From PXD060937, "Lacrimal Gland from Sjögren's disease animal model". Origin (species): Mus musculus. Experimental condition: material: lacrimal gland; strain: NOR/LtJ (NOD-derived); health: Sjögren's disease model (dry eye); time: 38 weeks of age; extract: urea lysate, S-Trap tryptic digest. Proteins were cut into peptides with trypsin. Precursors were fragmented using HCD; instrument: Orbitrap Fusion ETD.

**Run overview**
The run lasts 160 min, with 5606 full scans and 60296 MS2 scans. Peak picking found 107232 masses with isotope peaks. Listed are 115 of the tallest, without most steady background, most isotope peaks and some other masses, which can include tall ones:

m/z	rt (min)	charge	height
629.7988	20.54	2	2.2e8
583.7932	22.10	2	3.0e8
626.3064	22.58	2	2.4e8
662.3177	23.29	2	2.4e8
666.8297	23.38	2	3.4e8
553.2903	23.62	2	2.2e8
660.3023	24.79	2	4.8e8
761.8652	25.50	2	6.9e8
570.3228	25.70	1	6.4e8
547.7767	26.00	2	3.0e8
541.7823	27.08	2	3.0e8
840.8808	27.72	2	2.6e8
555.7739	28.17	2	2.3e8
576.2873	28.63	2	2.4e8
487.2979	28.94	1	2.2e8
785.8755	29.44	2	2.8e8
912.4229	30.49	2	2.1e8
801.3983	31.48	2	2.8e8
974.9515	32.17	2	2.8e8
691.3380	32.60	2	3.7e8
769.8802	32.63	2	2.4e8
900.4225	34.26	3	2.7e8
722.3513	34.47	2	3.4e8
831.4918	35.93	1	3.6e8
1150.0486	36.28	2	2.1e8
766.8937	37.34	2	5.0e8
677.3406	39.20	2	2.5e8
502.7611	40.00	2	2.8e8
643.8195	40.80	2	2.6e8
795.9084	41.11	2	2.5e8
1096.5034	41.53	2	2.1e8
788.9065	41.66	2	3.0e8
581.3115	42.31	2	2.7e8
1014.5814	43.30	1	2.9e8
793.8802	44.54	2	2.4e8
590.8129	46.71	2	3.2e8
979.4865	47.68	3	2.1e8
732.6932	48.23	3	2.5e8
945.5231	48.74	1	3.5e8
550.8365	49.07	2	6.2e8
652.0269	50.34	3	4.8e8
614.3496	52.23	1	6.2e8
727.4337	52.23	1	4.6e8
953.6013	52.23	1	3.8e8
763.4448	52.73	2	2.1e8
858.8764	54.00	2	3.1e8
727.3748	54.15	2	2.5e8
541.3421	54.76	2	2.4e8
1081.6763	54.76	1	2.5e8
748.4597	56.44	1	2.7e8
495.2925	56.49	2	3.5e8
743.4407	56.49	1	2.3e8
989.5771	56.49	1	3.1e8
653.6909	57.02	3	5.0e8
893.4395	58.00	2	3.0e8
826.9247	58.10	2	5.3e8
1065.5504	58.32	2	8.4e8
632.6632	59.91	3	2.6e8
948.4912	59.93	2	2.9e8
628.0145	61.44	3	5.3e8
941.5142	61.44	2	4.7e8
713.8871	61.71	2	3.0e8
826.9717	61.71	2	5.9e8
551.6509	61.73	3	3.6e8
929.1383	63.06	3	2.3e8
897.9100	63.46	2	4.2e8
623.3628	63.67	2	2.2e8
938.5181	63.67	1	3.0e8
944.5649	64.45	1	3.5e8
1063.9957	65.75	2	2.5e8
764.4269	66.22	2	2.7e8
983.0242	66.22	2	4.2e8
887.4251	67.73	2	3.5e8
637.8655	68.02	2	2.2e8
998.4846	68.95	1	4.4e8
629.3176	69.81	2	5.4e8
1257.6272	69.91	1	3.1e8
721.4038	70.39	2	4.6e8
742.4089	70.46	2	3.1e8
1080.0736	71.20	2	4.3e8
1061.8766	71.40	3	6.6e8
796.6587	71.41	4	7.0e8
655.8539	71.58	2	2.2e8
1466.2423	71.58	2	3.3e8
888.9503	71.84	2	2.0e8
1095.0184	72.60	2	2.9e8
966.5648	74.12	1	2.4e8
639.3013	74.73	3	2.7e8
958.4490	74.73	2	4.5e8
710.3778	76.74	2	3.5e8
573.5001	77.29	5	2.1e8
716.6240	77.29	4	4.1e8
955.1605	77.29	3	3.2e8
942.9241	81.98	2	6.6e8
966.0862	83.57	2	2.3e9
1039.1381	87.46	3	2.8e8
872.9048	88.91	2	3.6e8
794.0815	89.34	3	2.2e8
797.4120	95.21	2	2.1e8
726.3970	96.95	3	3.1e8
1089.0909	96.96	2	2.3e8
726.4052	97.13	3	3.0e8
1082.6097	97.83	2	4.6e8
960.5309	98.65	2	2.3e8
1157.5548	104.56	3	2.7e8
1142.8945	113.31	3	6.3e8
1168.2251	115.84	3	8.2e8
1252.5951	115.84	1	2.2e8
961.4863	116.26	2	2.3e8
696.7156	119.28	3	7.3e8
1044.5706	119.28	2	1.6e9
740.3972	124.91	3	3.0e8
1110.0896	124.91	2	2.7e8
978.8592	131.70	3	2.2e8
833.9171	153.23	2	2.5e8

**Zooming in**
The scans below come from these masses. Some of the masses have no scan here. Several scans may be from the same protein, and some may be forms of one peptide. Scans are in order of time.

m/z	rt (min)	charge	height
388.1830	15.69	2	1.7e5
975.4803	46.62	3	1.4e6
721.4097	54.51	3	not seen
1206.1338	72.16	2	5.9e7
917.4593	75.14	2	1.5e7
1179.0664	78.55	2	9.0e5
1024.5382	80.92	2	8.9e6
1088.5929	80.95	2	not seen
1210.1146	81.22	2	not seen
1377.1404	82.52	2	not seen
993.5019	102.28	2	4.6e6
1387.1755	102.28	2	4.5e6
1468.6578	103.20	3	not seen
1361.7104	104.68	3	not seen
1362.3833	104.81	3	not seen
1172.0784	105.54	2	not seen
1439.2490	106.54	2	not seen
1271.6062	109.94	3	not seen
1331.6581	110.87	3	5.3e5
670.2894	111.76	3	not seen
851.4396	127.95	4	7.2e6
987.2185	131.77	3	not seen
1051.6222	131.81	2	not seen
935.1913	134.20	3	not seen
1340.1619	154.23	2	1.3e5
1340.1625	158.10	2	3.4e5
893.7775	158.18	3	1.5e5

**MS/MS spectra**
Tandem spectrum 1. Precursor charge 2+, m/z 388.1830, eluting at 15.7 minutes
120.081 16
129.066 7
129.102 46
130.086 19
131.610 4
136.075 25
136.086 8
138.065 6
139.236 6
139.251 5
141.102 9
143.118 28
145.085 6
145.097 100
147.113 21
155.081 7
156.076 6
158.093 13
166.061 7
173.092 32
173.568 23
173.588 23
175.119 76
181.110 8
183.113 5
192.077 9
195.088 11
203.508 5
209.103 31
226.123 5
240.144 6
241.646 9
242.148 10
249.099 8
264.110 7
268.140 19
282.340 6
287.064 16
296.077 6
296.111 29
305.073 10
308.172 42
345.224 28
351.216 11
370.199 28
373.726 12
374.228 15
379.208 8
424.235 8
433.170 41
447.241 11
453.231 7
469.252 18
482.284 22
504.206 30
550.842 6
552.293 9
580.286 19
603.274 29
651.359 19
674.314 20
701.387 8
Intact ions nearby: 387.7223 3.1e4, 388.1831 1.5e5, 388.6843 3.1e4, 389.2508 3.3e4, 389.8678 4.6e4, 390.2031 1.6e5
Assignments:
y_1-H2O+: 129.102
y_1-NH3+: 130.086
a_2+: 145.097
y_1+: 147.113
b_2-H2O+: 155.081
b_2+: 173.092
AVA internal: 242.148
y_2+: 296.111
VAH internal: 308.172
AVAH internal: 379.208
y_3+: 433.170
y_4+: 504.206
y_5+: 603.274
y_6+: 674.314
Potential peptides:
#1 TAVAHC(mmts)K	0.99

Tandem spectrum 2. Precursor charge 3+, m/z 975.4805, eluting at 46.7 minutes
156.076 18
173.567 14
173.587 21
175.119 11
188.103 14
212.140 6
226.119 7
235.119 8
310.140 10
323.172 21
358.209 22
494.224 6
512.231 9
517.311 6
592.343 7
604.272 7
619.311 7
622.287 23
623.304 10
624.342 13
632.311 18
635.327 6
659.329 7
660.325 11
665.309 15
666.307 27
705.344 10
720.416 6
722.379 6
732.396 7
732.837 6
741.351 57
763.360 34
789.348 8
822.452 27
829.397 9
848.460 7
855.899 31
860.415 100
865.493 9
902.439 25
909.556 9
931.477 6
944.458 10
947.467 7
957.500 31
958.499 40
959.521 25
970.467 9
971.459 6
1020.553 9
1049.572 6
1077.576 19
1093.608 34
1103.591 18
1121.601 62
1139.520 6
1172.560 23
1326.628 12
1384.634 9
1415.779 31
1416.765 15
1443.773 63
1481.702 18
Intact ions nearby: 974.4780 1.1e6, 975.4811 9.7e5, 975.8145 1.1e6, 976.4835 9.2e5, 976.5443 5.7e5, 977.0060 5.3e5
Assignments:
y_1+: 156.076
PQ internal: 226.119
PPD internal: 310.140
PPQ internal: 323.172
y_4-H2O+: 494.224
y_4+: 512.231
PPDPSQ internal: 622.287
PPQPPD internal: 632.311
y_6+: 666.307
y_14-NH3++: 732.837
y_14++: 741.351
y_7+: 763.360
b_8+: 822.452
y_8+: 860.415
y_17++: 902.439
b_10+: 1020.553
a_11+: 1093.608
b_11-H2O+: 1103.591
b_11+: 1121.601
y_11+: 1172.560
y_13+: 1384.634
a_14+: 1415.779
b_14+: 1443.773
y_14+: 1481.702
Potential peptides:
#1 RPTTPAPTPTTPPQPPDPSQPPPGPMQH	0.90

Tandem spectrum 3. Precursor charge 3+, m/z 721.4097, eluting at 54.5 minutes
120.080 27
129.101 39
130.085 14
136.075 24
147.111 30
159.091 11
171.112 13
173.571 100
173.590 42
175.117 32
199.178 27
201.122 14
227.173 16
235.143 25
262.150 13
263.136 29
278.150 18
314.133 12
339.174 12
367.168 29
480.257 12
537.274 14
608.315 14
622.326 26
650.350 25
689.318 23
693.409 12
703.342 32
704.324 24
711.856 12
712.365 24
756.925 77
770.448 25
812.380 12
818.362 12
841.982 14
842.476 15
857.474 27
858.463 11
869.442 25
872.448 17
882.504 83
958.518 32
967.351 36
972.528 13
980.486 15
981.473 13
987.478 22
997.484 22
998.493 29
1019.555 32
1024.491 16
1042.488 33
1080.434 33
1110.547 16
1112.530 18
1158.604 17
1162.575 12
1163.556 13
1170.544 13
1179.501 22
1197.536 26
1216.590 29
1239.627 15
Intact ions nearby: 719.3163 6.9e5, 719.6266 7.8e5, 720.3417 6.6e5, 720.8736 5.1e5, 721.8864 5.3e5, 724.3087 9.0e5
Assignments:
y_1+: 175.117
a_4+: 339.174
b_4+: 367.168
b_5+: 480.257
b_6+: 537.274
b_7+: 650.350
y_14++: 756.925
y_16++: 841.982
y_16++ 13C: 842.476
y_8+: 882.504
y_18-NH3++: 958.518
y_9+: 1019.555
Potential peptides:
#1 SAAHIGLPPVTVHPGQALQLR	0.90

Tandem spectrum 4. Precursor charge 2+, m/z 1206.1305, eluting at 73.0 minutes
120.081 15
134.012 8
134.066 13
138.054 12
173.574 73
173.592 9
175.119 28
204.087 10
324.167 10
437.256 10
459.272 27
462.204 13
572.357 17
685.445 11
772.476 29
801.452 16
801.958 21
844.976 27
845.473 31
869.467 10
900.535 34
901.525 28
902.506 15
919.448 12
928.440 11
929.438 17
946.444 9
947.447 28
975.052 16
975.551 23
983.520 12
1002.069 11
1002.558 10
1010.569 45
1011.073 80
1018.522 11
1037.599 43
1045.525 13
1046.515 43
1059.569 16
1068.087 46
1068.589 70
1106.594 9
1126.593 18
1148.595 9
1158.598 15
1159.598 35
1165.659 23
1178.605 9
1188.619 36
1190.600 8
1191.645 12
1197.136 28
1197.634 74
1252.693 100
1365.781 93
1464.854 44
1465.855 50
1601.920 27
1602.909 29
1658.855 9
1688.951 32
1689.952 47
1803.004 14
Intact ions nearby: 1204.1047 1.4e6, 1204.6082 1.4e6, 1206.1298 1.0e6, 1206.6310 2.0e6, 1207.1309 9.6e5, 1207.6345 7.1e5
Assignments:
imm. F: 120.081
y_1+: 175.119
LSHV internal: 437.256
y_4+: 459.272
y_5+: 572.357
y_6+: 685.445
y_7+: 772.476
y_14++: 801.452
y_14++ 13C: 801.958
y_15++: 844.976
y_15++ 13C: 845.473
y_8+: 900.535
y_16++: 901.525
a_8+: 919.448
b_8-H2O+: 929.438
b_8+: 947.447
y_17++: 975.052
y_17++ 13C: 975.551
y_18-NH3++: 1002.069
y_18++: 1010.569
y_18++ 13C: 1011.073
y_9+: 1037.599
b_9+: 1046.515
y_19-NH3++: 1059.569
y_19++: 1068.087
y_19++ 13C: 1068.589
b_10+: 1159.598
y_10+: 1165.659
prec-H2O++: 1197.136
prec-NH3++: 1197.634
y_11+: 1252.693
y_12+: 1365.781
y_13+: 1464.854
y_13+ 13C: 1465.855
y_14+: 1601.920
y_15+: 1688.951
y_15+ 13C: 1689.952
Potential peptides:
#1 FEN(deam)AFLSHVISQHQSLLGNIR	0.45
#2 FENAFLSHVISQHQSLLGNIR isolated at M+1	0.40

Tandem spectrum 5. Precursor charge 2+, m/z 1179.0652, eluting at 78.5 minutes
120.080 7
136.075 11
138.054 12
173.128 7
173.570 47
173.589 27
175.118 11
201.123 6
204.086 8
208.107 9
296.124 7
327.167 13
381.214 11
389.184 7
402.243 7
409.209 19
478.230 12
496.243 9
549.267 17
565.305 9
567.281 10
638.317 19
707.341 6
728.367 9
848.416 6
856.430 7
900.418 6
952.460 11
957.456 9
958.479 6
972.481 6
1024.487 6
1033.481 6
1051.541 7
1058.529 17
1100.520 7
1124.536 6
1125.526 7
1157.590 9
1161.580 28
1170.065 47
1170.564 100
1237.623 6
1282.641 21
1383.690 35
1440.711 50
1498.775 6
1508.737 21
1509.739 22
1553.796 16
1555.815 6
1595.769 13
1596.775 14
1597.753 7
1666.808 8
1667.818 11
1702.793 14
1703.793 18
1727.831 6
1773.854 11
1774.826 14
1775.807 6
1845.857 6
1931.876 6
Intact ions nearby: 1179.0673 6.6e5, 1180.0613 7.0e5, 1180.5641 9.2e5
Assignments:
imm. Y: 136.075
SL-CO internal: 173.128
y_1+: 175.118
SL internal: 201.123
b_2-H2O+: 208.107
b_3-NH3+: 296.124
b_4-NH3+: 409.209
b_5-NH3+: 496.243
y_5+: 565.305
b_6-NH3+: 567.281
b_7-NH3+: 638.317
y_6+: 728.367
y_7+: 856.430
y_18-H2O++: 957.456
y_9+: 1058.529
y_10+: 1157.590
prec-H2O++: 1170.065
prec-NH3++: 1170.564
y_12+: 1383.690
y_13+: 1440.711
y_14+: 1553.796
y_15+: 1702.793
y_15+ 13C: 1703.793
y_16+: 1773.854
b_17-H2O+: 1774.826
b_17-NH3+: 1775.807
y_18+: 1931.876
Potential peptides:
#1 QPSLSAAC(mmts)LGPEVTTQYGGLYR	0.99

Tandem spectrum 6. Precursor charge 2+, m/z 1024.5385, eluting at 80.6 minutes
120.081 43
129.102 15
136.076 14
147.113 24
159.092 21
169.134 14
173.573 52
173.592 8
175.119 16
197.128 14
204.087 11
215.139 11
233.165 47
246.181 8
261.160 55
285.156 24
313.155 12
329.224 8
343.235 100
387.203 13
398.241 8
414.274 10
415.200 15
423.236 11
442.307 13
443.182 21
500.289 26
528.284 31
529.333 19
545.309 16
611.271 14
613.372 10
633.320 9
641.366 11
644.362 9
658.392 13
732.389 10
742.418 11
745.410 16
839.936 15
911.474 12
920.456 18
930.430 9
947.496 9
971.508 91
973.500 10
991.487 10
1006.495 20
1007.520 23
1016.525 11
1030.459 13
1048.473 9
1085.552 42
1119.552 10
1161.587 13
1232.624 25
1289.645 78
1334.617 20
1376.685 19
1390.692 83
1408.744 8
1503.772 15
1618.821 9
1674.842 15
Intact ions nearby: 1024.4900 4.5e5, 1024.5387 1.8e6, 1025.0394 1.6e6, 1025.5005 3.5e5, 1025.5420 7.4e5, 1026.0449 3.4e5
Assignments:
imm. F: 120.081
y_1-H2O+: 129.102
y_1+: 147.113
VP-CO internal: 169.134
VP internal: 197.128
LT internal: 215.139
a_2+: 233.165
y_2+: 246.181
b_2+: 261.160
LGN internal: 285.156
y_3+: 343.235
LLGN internal: 398.241
y_4+: 442.307
b_5-NH3+: 528.284
y_5+: 529.333
b_5+: 545.309
b_6-NH3+: 641.366
y_6+: 644.362
b_6+: 658.392
b_7-NH3+: 742.418
y_7+: 745.410
y_9+: 971.508
y_10+: 1085.552
y_11+: 1232.624
y_12+: 1289.645
y_13+: 1390.692
y_14+: 1503.772
y_16+: 1674.842
Potential peptides:
#1 FLLGNLTGFNPETDSVPVK	0.99

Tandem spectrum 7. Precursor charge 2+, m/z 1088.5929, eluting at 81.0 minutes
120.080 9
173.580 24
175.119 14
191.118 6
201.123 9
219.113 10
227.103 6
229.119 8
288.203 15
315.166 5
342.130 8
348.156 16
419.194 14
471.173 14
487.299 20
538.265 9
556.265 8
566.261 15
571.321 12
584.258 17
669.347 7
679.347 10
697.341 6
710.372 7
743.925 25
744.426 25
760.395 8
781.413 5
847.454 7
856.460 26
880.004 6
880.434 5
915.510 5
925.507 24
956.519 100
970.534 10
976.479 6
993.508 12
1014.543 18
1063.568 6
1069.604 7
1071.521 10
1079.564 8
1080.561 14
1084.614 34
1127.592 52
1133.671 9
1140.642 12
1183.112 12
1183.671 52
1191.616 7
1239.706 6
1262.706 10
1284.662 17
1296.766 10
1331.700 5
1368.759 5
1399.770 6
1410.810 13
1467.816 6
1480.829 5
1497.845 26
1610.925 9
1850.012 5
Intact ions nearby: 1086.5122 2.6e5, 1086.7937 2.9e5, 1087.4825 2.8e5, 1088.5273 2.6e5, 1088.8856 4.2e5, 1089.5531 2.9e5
Assignments:
imm. F: 120.080
y_1+: 175.119
a_2+: 191.118
LS internal: 201.123
b_2+: 219.113
DI internal: 229.119
LSN internal: 315.166
b_3+: 348.156
b_4+: 419.194
y_4+: 487.299
a_5+: 538.265
b_5+: 566.261
b_6+: 679.347
y_7+: 760.395
y_9+: 956.519
y_18-H2O++: 970.534
b_9-NH3+: 976.479
b_9+: 993.508
y_10+: 1084.614
y_11+: 1183.671
y_12+: 1296.766
b_13-NH3+: 1399.770
y_13+: 1410.810
y_14+: 1497.845
y_15+: 1610.925
Potential peptides:
#1 AFEAFLSNIVKPVASDIQAR	0.99

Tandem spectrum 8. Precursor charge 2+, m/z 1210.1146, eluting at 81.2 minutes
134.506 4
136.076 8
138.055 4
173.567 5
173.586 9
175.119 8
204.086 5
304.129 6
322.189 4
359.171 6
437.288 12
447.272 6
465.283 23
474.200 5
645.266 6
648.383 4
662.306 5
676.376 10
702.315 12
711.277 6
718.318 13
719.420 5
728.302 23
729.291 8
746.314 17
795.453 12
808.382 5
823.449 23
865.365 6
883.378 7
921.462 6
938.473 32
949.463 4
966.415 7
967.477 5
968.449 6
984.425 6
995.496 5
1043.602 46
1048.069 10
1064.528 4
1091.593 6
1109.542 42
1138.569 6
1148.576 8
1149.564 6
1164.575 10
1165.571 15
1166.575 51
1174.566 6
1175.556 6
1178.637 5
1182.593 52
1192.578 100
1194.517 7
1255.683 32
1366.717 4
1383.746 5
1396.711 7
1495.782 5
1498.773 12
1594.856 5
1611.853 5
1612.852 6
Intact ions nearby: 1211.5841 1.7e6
Assignments:
imm. Y: 136.076
y_1+: 175.119
b_3-H2O+: 304.129
y_2+: 322.189
y_6+: 648.383
b_7-H2O+: 662.306
y_7+: 719.420
b_8+: 808.382
b_9+: 921.462
y_11+: 1043.602
b_11+: 1164.575
y_13+: 1255.683
y_14-NH3+: 1366.717
y_14+: 1383.746
y_15+: 1498.773
y_16+: 1611.853
y_16+ 13C: 1612.852
Potential peptides:
#1 ASYISSAQLDQPDPGAVAAAAIFR	0.90

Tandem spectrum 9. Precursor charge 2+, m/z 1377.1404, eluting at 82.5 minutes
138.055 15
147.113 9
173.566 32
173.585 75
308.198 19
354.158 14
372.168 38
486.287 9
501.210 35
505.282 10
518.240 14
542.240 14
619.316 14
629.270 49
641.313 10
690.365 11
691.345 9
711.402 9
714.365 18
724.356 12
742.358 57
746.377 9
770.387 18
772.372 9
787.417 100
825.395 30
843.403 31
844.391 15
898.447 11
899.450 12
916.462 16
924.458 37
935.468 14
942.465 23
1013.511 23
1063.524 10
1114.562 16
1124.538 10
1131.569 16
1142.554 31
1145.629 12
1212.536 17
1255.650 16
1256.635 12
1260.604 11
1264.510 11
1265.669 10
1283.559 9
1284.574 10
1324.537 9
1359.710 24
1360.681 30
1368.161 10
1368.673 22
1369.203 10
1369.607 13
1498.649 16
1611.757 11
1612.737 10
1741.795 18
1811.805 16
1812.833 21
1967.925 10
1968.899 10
Assignments:
y_1+: 147.113
b_3-H2O+: 354.158
b_3+: 372.168
b_4+: 501.210
y_4+: 505.282
PANQM internal: 542.240
y_5+: 619.316
b_5+: 629.270
PANQMV internal: 641.313
y_6+: 690.365
a_6+: 714.365
b_6+: 742.358
y_7-NH3+: 770.387
y_7+: 787.417
b_7-H2O+: 825.395
b_7+: 843.403
y_8-H2O+: 898.447
y_8-H2O+ 13C: 899.450
y_8+: 916.462
b_8-H2O+: 924.458
b_8+: 942.465
b_9+: 1013.511
y_9+: 1063.524
a_10+: 1114.562
b_10-H2O+: 1124.538
b_10+: 1142.554
y_10+: 1212.536
b_11+: 1255.650
y_11+: 1283.559
y_11+ 13C: 1284.574
prec-H2O++: 1368.161
prec-H2O++ 13C: 1368.673
y_13+: 1498.649
y_14+: 1611.757
y_16+: 1811.805
Potential peptides:
#1 AYHEQLTVAEITNAC(mmts)FEPANQMVK	0.99

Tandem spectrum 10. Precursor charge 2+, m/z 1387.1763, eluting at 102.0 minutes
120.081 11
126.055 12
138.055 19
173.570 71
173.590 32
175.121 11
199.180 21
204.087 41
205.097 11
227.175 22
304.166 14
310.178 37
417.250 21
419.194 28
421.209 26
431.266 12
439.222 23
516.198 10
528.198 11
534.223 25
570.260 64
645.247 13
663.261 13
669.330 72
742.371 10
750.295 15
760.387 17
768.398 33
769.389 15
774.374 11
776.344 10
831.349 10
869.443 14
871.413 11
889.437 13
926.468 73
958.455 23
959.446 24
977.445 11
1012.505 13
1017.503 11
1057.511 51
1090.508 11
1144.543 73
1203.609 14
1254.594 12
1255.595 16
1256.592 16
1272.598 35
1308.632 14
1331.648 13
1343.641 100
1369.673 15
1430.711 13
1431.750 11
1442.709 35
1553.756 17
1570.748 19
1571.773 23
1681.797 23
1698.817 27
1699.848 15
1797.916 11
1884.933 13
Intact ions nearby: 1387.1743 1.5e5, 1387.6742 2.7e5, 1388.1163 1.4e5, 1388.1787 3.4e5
Assignments:
imm. F: 120.081
a_2+: 199.180
FG internal: 205.097
b_2+: 227.175
FGV internal: 304.166
y_2+: 310.178
IFGV internal: 417.250
FGVD internal: 419.194
y_3-H2O+: 421.209
b_4+: 431.266
y_3+: 439.222
y_4+: 570.260
y_5+: 669.330
b_7-H2O+: 742.371
b_7+: 760.387
y_6+: 768.398
y_7+: 869.443
b_8-H2O+: 871.413
b_8+: 889.437
y_8+: 926.468
b_9-H2O+: 958.455
y_9+: 1057.511
y_10+: 1144.543
b_11+: 1203.609
y_11-H2O+: 1254.594
y_11-NH3+: 1255.595
y_11-NH3+ 13C: 1256.592
y_11+: 1272.598
b_12+: 1331.648
y_12+: 1343.641
b_13+: 1430.711
y_13+: 1442.709
y_14-NH3+: 1553.756
y_14+: 1570.748
y_15-NH3+: 1681.797
y_15+: 1698.817
b_16-NH3+: 1699.848
y_16+: 1797.916
y_17+: 1884.933
Potential peptides:
#1 LIFGVDDESVQQVAQSMGTVVMEYK	0.99

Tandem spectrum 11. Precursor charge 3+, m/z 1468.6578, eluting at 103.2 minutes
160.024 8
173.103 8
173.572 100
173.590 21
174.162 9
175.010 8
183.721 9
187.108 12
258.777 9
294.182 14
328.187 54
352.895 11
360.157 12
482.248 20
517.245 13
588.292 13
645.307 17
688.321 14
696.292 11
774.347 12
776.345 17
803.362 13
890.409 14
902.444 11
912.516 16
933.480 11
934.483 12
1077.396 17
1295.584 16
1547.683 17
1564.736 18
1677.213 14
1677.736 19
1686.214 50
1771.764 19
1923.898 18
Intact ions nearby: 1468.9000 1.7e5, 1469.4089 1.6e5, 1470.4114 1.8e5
Assignments:
y_2+: 294.182
b_3+: 328.187
PFD internal: 360.157
y_4+: 482.248
y_5+: 645.307
y_12++: 774.347
y_6+: 776.345
b_9+: 933.480
b_9+ 13C: 934.483
y_10+: 1295.584
y_12+: 1547.683
y_27-H2O++: 1677.213
y_27++: 1686.214
Potential peptides:
#1 VLDVSNSFAVPFDEDDKDDSVWFLDHDYLENMYGMFK isolated at M+1	0.90

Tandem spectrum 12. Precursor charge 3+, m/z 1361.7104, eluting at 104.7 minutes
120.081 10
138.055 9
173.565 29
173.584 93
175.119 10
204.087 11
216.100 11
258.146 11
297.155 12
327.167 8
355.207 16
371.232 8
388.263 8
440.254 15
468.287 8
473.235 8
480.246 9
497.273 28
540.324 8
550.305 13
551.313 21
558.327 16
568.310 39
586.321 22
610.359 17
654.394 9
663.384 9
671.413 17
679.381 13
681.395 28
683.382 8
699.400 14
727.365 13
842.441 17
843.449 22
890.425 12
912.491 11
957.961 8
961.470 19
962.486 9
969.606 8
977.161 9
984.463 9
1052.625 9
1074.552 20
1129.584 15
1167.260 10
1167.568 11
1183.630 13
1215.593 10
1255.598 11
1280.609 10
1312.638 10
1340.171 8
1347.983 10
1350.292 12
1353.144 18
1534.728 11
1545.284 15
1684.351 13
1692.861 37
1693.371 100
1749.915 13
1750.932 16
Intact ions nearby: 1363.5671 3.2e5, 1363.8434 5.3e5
Assignments:
b_3+: 216.100
y_2-NH3+: 258.146
PAQ internal: 297.155
y_3-NH3+: 371.232
b_6+: 473.235
y_4+: 551.313
a_7+: 558.327
b_7-H2O+: 568.310
b_7+: 586.321
y_5+: 679.381
b_8-H2O+: 681.395
b_8+: 699.400
y_6+: 842.441
b_13+: 1183.630
y_29-NH3++: 1684.351
y_29++: 1692.861
y_29++ 13C: 1693.371
Potential peptides:
#1 GASLSGLLPAQTSLEYALLDAVTQQEKDELVYQYLQK	0.60

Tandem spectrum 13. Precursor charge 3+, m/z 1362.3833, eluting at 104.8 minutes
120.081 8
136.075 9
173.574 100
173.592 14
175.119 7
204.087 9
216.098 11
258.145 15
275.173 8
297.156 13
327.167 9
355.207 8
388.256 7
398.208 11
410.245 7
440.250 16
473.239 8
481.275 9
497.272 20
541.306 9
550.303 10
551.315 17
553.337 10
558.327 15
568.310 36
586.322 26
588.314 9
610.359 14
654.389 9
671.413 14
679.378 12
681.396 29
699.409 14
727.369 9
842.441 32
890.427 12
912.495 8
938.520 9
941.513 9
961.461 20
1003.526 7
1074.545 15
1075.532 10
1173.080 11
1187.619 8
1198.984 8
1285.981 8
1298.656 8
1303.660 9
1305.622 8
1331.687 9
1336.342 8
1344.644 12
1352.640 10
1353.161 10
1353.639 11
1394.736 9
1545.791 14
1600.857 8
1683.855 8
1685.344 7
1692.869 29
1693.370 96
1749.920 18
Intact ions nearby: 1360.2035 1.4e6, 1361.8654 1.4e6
Assignments:
imm. Y: 136.075
b_3+: 216.098
y_2-NH3+: 258.145
y_2+: 275.173
PAQ internal: 297.156
y_3+: 388.256
b_5-H2O+: 398.208
b_6+: 473.239
y_4+: 551.315
a_7+: 558.327
b_7-H2O+: 568.310
b_7+: 586.322
a_8+: 671.413
y_5+: 679.378
b_8-H2O+: 681.396
b_8+: 699.409
y_6+: 842.441
y_7+: 941.513
y_10+: 1298.656
y_13+: 1683.855
y_29++: 1692.869
y_29++ 13C: 1693.370
Potential peptides:
#1 GASLSGLLPAQTSLEYALLDAVTQQEKDELVYQYLQK isolated at M+2	0.85

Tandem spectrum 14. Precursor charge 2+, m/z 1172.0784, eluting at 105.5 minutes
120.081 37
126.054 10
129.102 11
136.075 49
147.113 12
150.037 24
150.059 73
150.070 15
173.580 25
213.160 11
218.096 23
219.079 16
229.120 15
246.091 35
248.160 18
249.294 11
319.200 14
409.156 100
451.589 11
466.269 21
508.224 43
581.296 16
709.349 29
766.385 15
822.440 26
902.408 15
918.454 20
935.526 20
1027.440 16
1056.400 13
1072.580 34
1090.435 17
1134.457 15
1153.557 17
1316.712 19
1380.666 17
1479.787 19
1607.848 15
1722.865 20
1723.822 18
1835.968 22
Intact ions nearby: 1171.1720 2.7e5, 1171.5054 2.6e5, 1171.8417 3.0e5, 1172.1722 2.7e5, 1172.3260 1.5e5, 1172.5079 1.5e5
Assignments:
imm. F: 120.081
y_1-H2O+: 129.102
imm. Y: 136.075
y_1+: 147.113
VI internal: 213.160
a_2+: 218.096
ID internal: 229.120
b_2+: 246.091
y_2+: 248.160
y_3+: 319.200
b_3+: 409.156
y_4+: 466.269
b_4+: 508.224
y_5+: 581.296
y_6+: 709.349
y_7+: 822.440
y_8+: 935.526
b_8+: 1027.440
y_9+: 1072.580
y_11+: 1316.712
y_12+: 1479.787
y_13+: 1607.848
y_14+: 1722.865
y_15+: 1835.968
Potential peptides:
#1 NMYVIDQYMLHLIQDFATK	0.99

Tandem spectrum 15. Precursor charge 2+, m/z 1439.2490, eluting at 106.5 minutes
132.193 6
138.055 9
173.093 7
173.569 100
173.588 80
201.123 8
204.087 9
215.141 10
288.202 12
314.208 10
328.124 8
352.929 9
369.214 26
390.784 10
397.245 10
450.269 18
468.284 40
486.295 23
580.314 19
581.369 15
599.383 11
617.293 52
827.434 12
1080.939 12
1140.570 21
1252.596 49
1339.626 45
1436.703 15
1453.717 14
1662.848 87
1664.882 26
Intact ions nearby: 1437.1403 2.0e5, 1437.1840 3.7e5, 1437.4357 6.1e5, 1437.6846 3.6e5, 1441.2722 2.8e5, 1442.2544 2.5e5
Assignments:
TA internal: 173.093
VT internal: 201.123
b_2+: 215.141
y_2+: 288.202
b_3+: 314.208
b_4-H2O+: 397.245
b_5-H2O+: 468.284
b_5+: 486.295
y_4+: 580.314
b_6-H2O+: 581.369
b_6+: 599.383
PGSFLD internal: 617.293
y_10+: 1252.596
y_11+: 1339.626
y_14+: 1662.848
Potential peptides:
#1 TIVTALPGSFLDPLLSPSLMEDYELR	0.90

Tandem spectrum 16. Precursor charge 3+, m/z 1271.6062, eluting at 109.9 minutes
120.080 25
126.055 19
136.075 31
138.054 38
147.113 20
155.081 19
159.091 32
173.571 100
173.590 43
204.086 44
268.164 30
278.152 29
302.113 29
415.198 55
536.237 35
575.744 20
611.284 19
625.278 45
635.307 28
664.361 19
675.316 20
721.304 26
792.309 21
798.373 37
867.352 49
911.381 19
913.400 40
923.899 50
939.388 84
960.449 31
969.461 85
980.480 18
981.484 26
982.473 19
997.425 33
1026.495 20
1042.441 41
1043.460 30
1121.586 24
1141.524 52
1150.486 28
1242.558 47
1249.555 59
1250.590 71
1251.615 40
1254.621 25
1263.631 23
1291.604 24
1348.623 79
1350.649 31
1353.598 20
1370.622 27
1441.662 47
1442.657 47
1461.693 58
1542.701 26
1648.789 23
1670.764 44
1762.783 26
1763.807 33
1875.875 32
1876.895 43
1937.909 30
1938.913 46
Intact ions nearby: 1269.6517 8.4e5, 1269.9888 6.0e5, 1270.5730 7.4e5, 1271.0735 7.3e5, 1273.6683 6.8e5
Assignments:
imm. F: 120.080
imm. Y: 136.075
y_1+: 147.113
PG internal: 155.081
imm. W: 159.091
LPG internal: 268.164
y_2+: 278.152
WD internal: 302.113
LWD internal: 415.198
y_4+: 536.237
b_10++: 575.744
b_11++: 625.278
y_5+: 635.307
b_7+: 792.309
y_6+: 798.373
y_7+: 913.400
b_8+: 939.388
y_18-H2O++: 960.449
y_18++: 969.461
y_8+: 1042.441
y_9+: 1141.524
b_10+: 1150.486
y_10+: 1242.558
b_11+: 1249.555
b_12+: 1348.623
y_11-NH3+: 1353.598
y_11+: 1370.622
y_12+: 1441.662
y_12+ 13C: 1442.657
b_13+: 1461.693
y_13+: 1542.701
y_15+: 1670.764
b_15+: 1762.783
b_16+: 1875.875
y_18+: 1937.909
y_18+ 13C: 1938.913
Potential peptides:
#1 TEYSSSHFPNVVLWDLPGLGATAQTVEDYVEEMK	0.99

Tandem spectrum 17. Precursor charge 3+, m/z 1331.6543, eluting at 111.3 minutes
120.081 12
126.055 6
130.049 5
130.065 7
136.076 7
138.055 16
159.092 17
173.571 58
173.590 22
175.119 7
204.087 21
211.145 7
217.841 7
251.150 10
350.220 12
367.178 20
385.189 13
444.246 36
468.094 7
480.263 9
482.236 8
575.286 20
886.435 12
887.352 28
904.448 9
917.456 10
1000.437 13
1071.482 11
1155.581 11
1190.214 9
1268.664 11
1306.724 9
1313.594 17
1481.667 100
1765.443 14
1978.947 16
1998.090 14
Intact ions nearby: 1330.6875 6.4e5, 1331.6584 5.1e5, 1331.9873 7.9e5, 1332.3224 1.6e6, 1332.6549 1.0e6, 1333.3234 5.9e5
Assignments:
imm. Y: 136.076
imm. W: 159.092
IP internal: 211.145
PWT-H2O internal: 367.178
PWT internal: 385.189
y_4+: 444.246
PANQA internal: 482.236
y_5+: 575.286
b_9-H2O+: 886.435
y_7+: 887.352
b_9+: 904.448
y_8+: 1000.437
y_9+: 1071.482
b_13-H2O+: 1268.664
y_11+: 1313.594
y_13+: 1481.667
y_17+: 1978.947
Potential peptides:
#1 LESLTDASSPVSVLVWTTQPWTIPANQAIC(mmts)YMPEAK	0.60

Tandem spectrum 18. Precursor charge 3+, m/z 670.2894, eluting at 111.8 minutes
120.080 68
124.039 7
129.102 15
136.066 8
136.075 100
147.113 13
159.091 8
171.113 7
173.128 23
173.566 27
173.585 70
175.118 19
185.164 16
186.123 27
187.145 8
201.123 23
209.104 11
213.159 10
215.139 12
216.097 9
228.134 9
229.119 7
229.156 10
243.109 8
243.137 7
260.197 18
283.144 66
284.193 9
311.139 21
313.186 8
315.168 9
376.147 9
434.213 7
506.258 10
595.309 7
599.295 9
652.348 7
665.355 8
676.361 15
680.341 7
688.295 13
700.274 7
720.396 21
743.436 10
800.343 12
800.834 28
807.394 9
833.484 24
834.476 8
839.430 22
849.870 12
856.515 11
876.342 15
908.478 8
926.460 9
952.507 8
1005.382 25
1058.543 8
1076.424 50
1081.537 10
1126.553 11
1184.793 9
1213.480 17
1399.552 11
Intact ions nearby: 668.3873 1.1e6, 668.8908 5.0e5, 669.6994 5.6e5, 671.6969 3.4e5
Assignments:
imm. F: 120.080
imm. Y: 136.075
y_1+: 175.118
a_2+: 283.144
b_2+: 311.139
y_11++: 700.274
y_13++: 800.343
y_14++: 849.870
y_6+: 876.342
y_7+: 1005.382
y_8+: 1076.424
y_9+: 1213.480
y_11+: 1399.552
Potential peptides:
#1 YFVSIDAHAEEC(mmts)FFER	0.99

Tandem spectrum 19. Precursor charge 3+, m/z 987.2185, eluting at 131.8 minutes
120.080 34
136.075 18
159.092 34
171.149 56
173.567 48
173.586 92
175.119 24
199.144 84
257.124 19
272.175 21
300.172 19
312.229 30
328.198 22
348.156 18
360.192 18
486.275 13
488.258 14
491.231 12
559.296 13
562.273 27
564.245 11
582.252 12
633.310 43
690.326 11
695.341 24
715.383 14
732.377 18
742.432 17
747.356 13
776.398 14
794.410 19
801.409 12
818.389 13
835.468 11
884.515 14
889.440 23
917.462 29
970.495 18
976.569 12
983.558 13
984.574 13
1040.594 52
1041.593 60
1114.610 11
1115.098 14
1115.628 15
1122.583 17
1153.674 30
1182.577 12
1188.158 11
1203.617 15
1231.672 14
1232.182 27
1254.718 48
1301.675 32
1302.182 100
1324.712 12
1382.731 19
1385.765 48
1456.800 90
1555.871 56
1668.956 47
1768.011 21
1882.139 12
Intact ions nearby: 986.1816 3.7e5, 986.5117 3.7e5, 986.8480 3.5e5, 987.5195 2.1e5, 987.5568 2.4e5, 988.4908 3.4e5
Assignments:
imm. F: 120.080
imm. Y: 136.075
imm. W: 159.092
a_2+: 171.149
y_1+: 175.119
b_2+: 199.144
LW-CO internal: 272.175
LW internal: 300.172
b_3+: 312.229
FEA internal: 348.156
VLWS internal: 486.275
y_5+: 742.432
y_15++: 884.515
y_17++: 976.569
y_7+: 983.558
y_8+: 1040.594
y_8+ 13C: 1041.593
y_19++: 1114.610
y_9+: 1153.674
y_20++: 1188.158
y_21++: 1231.672
y_21++ 13C: 1232.182
y_10+: 1254.718
y_22++: 1324.712
y_11+: 1385.765
y_12+: 1456.800
y_13+: 1555.871
y_14+: 1668.956
y_15+: 1768.011
Potential peptides:
#1 VVLWSFFEALVLVAMTLGQIYYLKR	0.99

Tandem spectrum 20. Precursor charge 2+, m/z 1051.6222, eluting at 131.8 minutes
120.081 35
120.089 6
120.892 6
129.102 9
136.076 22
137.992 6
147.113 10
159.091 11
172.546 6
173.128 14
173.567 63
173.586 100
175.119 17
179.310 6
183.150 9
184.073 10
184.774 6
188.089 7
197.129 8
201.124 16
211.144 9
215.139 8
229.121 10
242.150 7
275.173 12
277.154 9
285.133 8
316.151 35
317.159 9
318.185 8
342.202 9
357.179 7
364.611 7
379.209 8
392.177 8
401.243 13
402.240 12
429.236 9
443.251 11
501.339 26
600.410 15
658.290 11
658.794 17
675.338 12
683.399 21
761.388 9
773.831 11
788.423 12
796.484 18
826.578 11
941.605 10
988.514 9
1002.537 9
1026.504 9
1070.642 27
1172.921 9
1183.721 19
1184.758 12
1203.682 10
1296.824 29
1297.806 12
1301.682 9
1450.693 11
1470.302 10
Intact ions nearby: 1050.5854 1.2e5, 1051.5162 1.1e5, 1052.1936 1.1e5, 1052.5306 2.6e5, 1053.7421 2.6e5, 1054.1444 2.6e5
Assignments:
y_1-H2O+: 129.102
imm. Y: 136.076
y_1+: 147.113
a_2+: 173.128
b_2+: 201.124
y_2+: 275.173
b_3+: 316.151
IDL internal: 342.202
a_4+: 401.243
b_4+: 429.236
y_4+: 501.339
y_5+: 600.410
b_6-H2O+: 675.338
b_7-H2O+: 788.423
y_7+: 826.578
y_8+: 941.605
y_9+: 1070.642
y_10+: 1183.721
y_11+: 1296.824
Potential peptides:
#1 SIDLYTLLLEDILVLLQK	0.99

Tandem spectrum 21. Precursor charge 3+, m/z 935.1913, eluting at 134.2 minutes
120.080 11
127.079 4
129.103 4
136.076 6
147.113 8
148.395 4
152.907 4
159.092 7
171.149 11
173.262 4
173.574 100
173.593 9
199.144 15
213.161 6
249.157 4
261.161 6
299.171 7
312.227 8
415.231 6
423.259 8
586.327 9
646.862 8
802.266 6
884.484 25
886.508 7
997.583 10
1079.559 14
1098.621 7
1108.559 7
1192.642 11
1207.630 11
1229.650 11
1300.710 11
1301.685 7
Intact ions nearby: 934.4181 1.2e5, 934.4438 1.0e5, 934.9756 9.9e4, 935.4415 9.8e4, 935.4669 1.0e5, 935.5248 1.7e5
Compared with scan 19, this peptide measures about 156.08 Da lighter. Shared peaks include that scan's b_2+ and b_3+. Moved by the same mass: that scan's y_9+ to 997.583 (y_8+ here), y_10+ to 1098.621 (y_9+ here), y_12+ to 1300.710 (y_11+ here).
Assignments:
imm. F: 120.080
y_1-H2O+: 129.103
imm. Y: 136.076
y_1+: 147.113
imm. W: 159.092
a_2+: 171.149
b_2+: 199.144
VL internal: 213.161
LGQ internal: 299.171
b_3+: 312.227
y_3+: 423.259
y_4+: 586.327
y_7+: 884.484
y_8+: 997.583
b_9+: 1079.559
y_9+: 1098.621
b_10+: 1192.642
y_10+: 1229.650
y_11+: 1300.710
Potential peptides:
#1 VVLWSFFEALVLVAMTLGQIYYLK	0.99

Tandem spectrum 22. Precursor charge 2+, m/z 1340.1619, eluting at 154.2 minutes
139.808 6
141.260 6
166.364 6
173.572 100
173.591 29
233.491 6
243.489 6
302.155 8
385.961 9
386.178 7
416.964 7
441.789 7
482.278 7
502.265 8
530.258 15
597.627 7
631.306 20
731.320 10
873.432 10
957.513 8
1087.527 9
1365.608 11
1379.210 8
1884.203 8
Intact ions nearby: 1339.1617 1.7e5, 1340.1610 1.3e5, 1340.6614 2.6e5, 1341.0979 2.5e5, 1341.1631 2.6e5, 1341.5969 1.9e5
Assignments:
b_3+: 302.155
y_5+: 530.258
y_6+: 631.306
y_8+: 873.432
y_10+: 1087.527
Potential peptides:
#1 MGLIFEVAEGGFLDIDVEITGPDNK	0.60

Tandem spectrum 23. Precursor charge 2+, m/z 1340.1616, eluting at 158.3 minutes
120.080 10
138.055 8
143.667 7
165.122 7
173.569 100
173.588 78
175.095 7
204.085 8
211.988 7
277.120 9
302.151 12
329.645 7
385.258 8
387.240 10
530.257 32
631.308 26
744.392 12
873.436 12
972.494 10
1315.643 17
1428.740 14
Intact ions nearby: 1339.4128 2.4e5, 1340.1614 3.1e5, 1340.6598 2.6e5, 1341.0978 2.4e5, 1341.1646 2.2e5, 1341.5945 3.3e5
Assignments:
imm. F: 120.080
b_3+: 302.151
y_5+: 530.257
y_6+: 631.308
y_7+: 744.392
y_8+: 873.436
y_9+: 972.494
y_12+: 1315.643
y_13+: 1428.740
Potential peptides:
#1 MGLIFEVAEGGFLDIDVEITGPDNK	0.90

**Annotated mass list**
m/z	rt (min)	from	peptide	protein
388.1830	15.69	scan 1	TAVAHC(mmts)K	Rps16
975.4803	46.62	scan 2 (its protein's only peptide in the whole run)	RPTTPAPTPTTPPQPPDPSQPPPGPMQH	Ppp1r11 (rests on one peptide)
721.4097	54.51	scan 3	SAAHIGLPPVTVHPGQALQLR	Nhlrc2
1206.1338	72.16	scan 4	FEN(deam)AFLSHVISQHQSLLGNIR (uncertain)	Atp5f1a
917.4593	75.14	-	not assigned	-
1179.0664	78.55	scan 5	QPSLSAAC(mmts)LGPEVTTQYGGLYR	Apeh
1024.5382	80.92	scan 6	FLLGNLTGFNPETDSVPVK	Iars2
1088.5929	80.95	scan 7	AFEAFLSNIVKPVASDIQAR	Fndc3a
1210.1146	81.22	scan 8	ASYISSAQLDQPDPGAVAAAAIFR	Tkfc
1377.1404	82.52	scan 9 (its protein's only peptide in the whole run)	AYHEQLTVAEITNAC(mmts)FEPANQMVK	Tuba1c (rests on one peptide)
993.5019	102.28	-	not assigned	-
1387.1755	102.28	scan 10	LIFGVDDESVQQVAQSMGTVVMEYK	Irgm1
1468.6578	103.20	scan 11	VLDVSNSFAVPFDEDDKDDSVWFLDHDYLENMYGMFK isolated at M+1	Psmd7
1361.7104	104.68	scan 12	GASLSGLLPAQTSLEYALLDAVTQQEKDELVYQYLQK (uncertain)	Nhlrc2, if the peptide is right
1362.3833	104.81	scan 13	GASLSGLLPAQTSLEYALLDAVTQQEKDELVYQYLQK isolated at M+2	Nhlrc2
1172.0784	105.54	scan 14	NMYVIDQYMLHLIQDFATK	Iars2
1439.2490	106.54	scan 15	TIVTALPGSFLDPLLSPSLMEDYELR	Efr3a
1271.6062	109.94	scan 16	TEYSSSHFPNVVLWDLPGLGATAQTVEDYVEEMK	Irgm1
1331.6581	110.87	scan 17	LESLTDASSPVSVLVWTTQPWTIPANQAIC(mmts)YMPEAK (uncertain)	Iars2, if the peptide is right
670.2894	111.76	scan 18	YFVSIDAHAEEC(mmts)FFER	Tmed2
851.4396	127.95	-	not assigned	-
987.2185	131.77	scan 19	VVLWSFFEALVLVAMTLGQIYYLKR	Tmed2
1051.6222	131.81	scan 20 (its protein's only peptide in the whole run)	SIDLYTLLLEDILVLLQK	Arhgef12 (rests on one peptide)
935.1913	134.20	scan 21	VVLWSFFEALVLVAMTLGQIYYLK	Tmed2
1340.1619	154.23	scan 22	MGLIFEVAEGGFLDIDVEITGPDNK (uncertain)	Tmed2, if the peptide is right
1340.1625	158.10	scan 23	MGLIFEVAEGGFLDIDVEITGPDNK	Tmed2
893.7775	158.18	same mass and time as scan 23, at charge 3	MGLIFEVAEGGFLDIDVEITGPDNK	Tmed2

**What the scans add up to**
- Scans 3 and 13: 2 peptides of NHL repeat-containing protein 2 (Nhlrc2, Q8BZW8). These scans cover residues 8-44 and 596-616 of its 725 residues. Scan 12 may belong here too.
- Scans 6 and 14: 2 peptides of Isoleucine--tRNA ligase, mitochondrial (Iars2, Q8BIJ6). These scans cover residues 732-769 of its 1012 residues. Scan 17 may belong here too.
- Scans 10 and 16: 2 peptides of Immunity-related GTPase family M protein 1 (Irgm1, Q60766). These scans cover residues 119-152 and 309-333 of its 409 residues.
- Scans 18, 19, 21 and 23: 4 peptides of Transmembrane emp24 domain-containing protein 2 (Tmed2, Q9R0Q3). These scans cover residues 21-36, 43-67 and 169-193 of its 201 residues. Scan 22 may belong here too.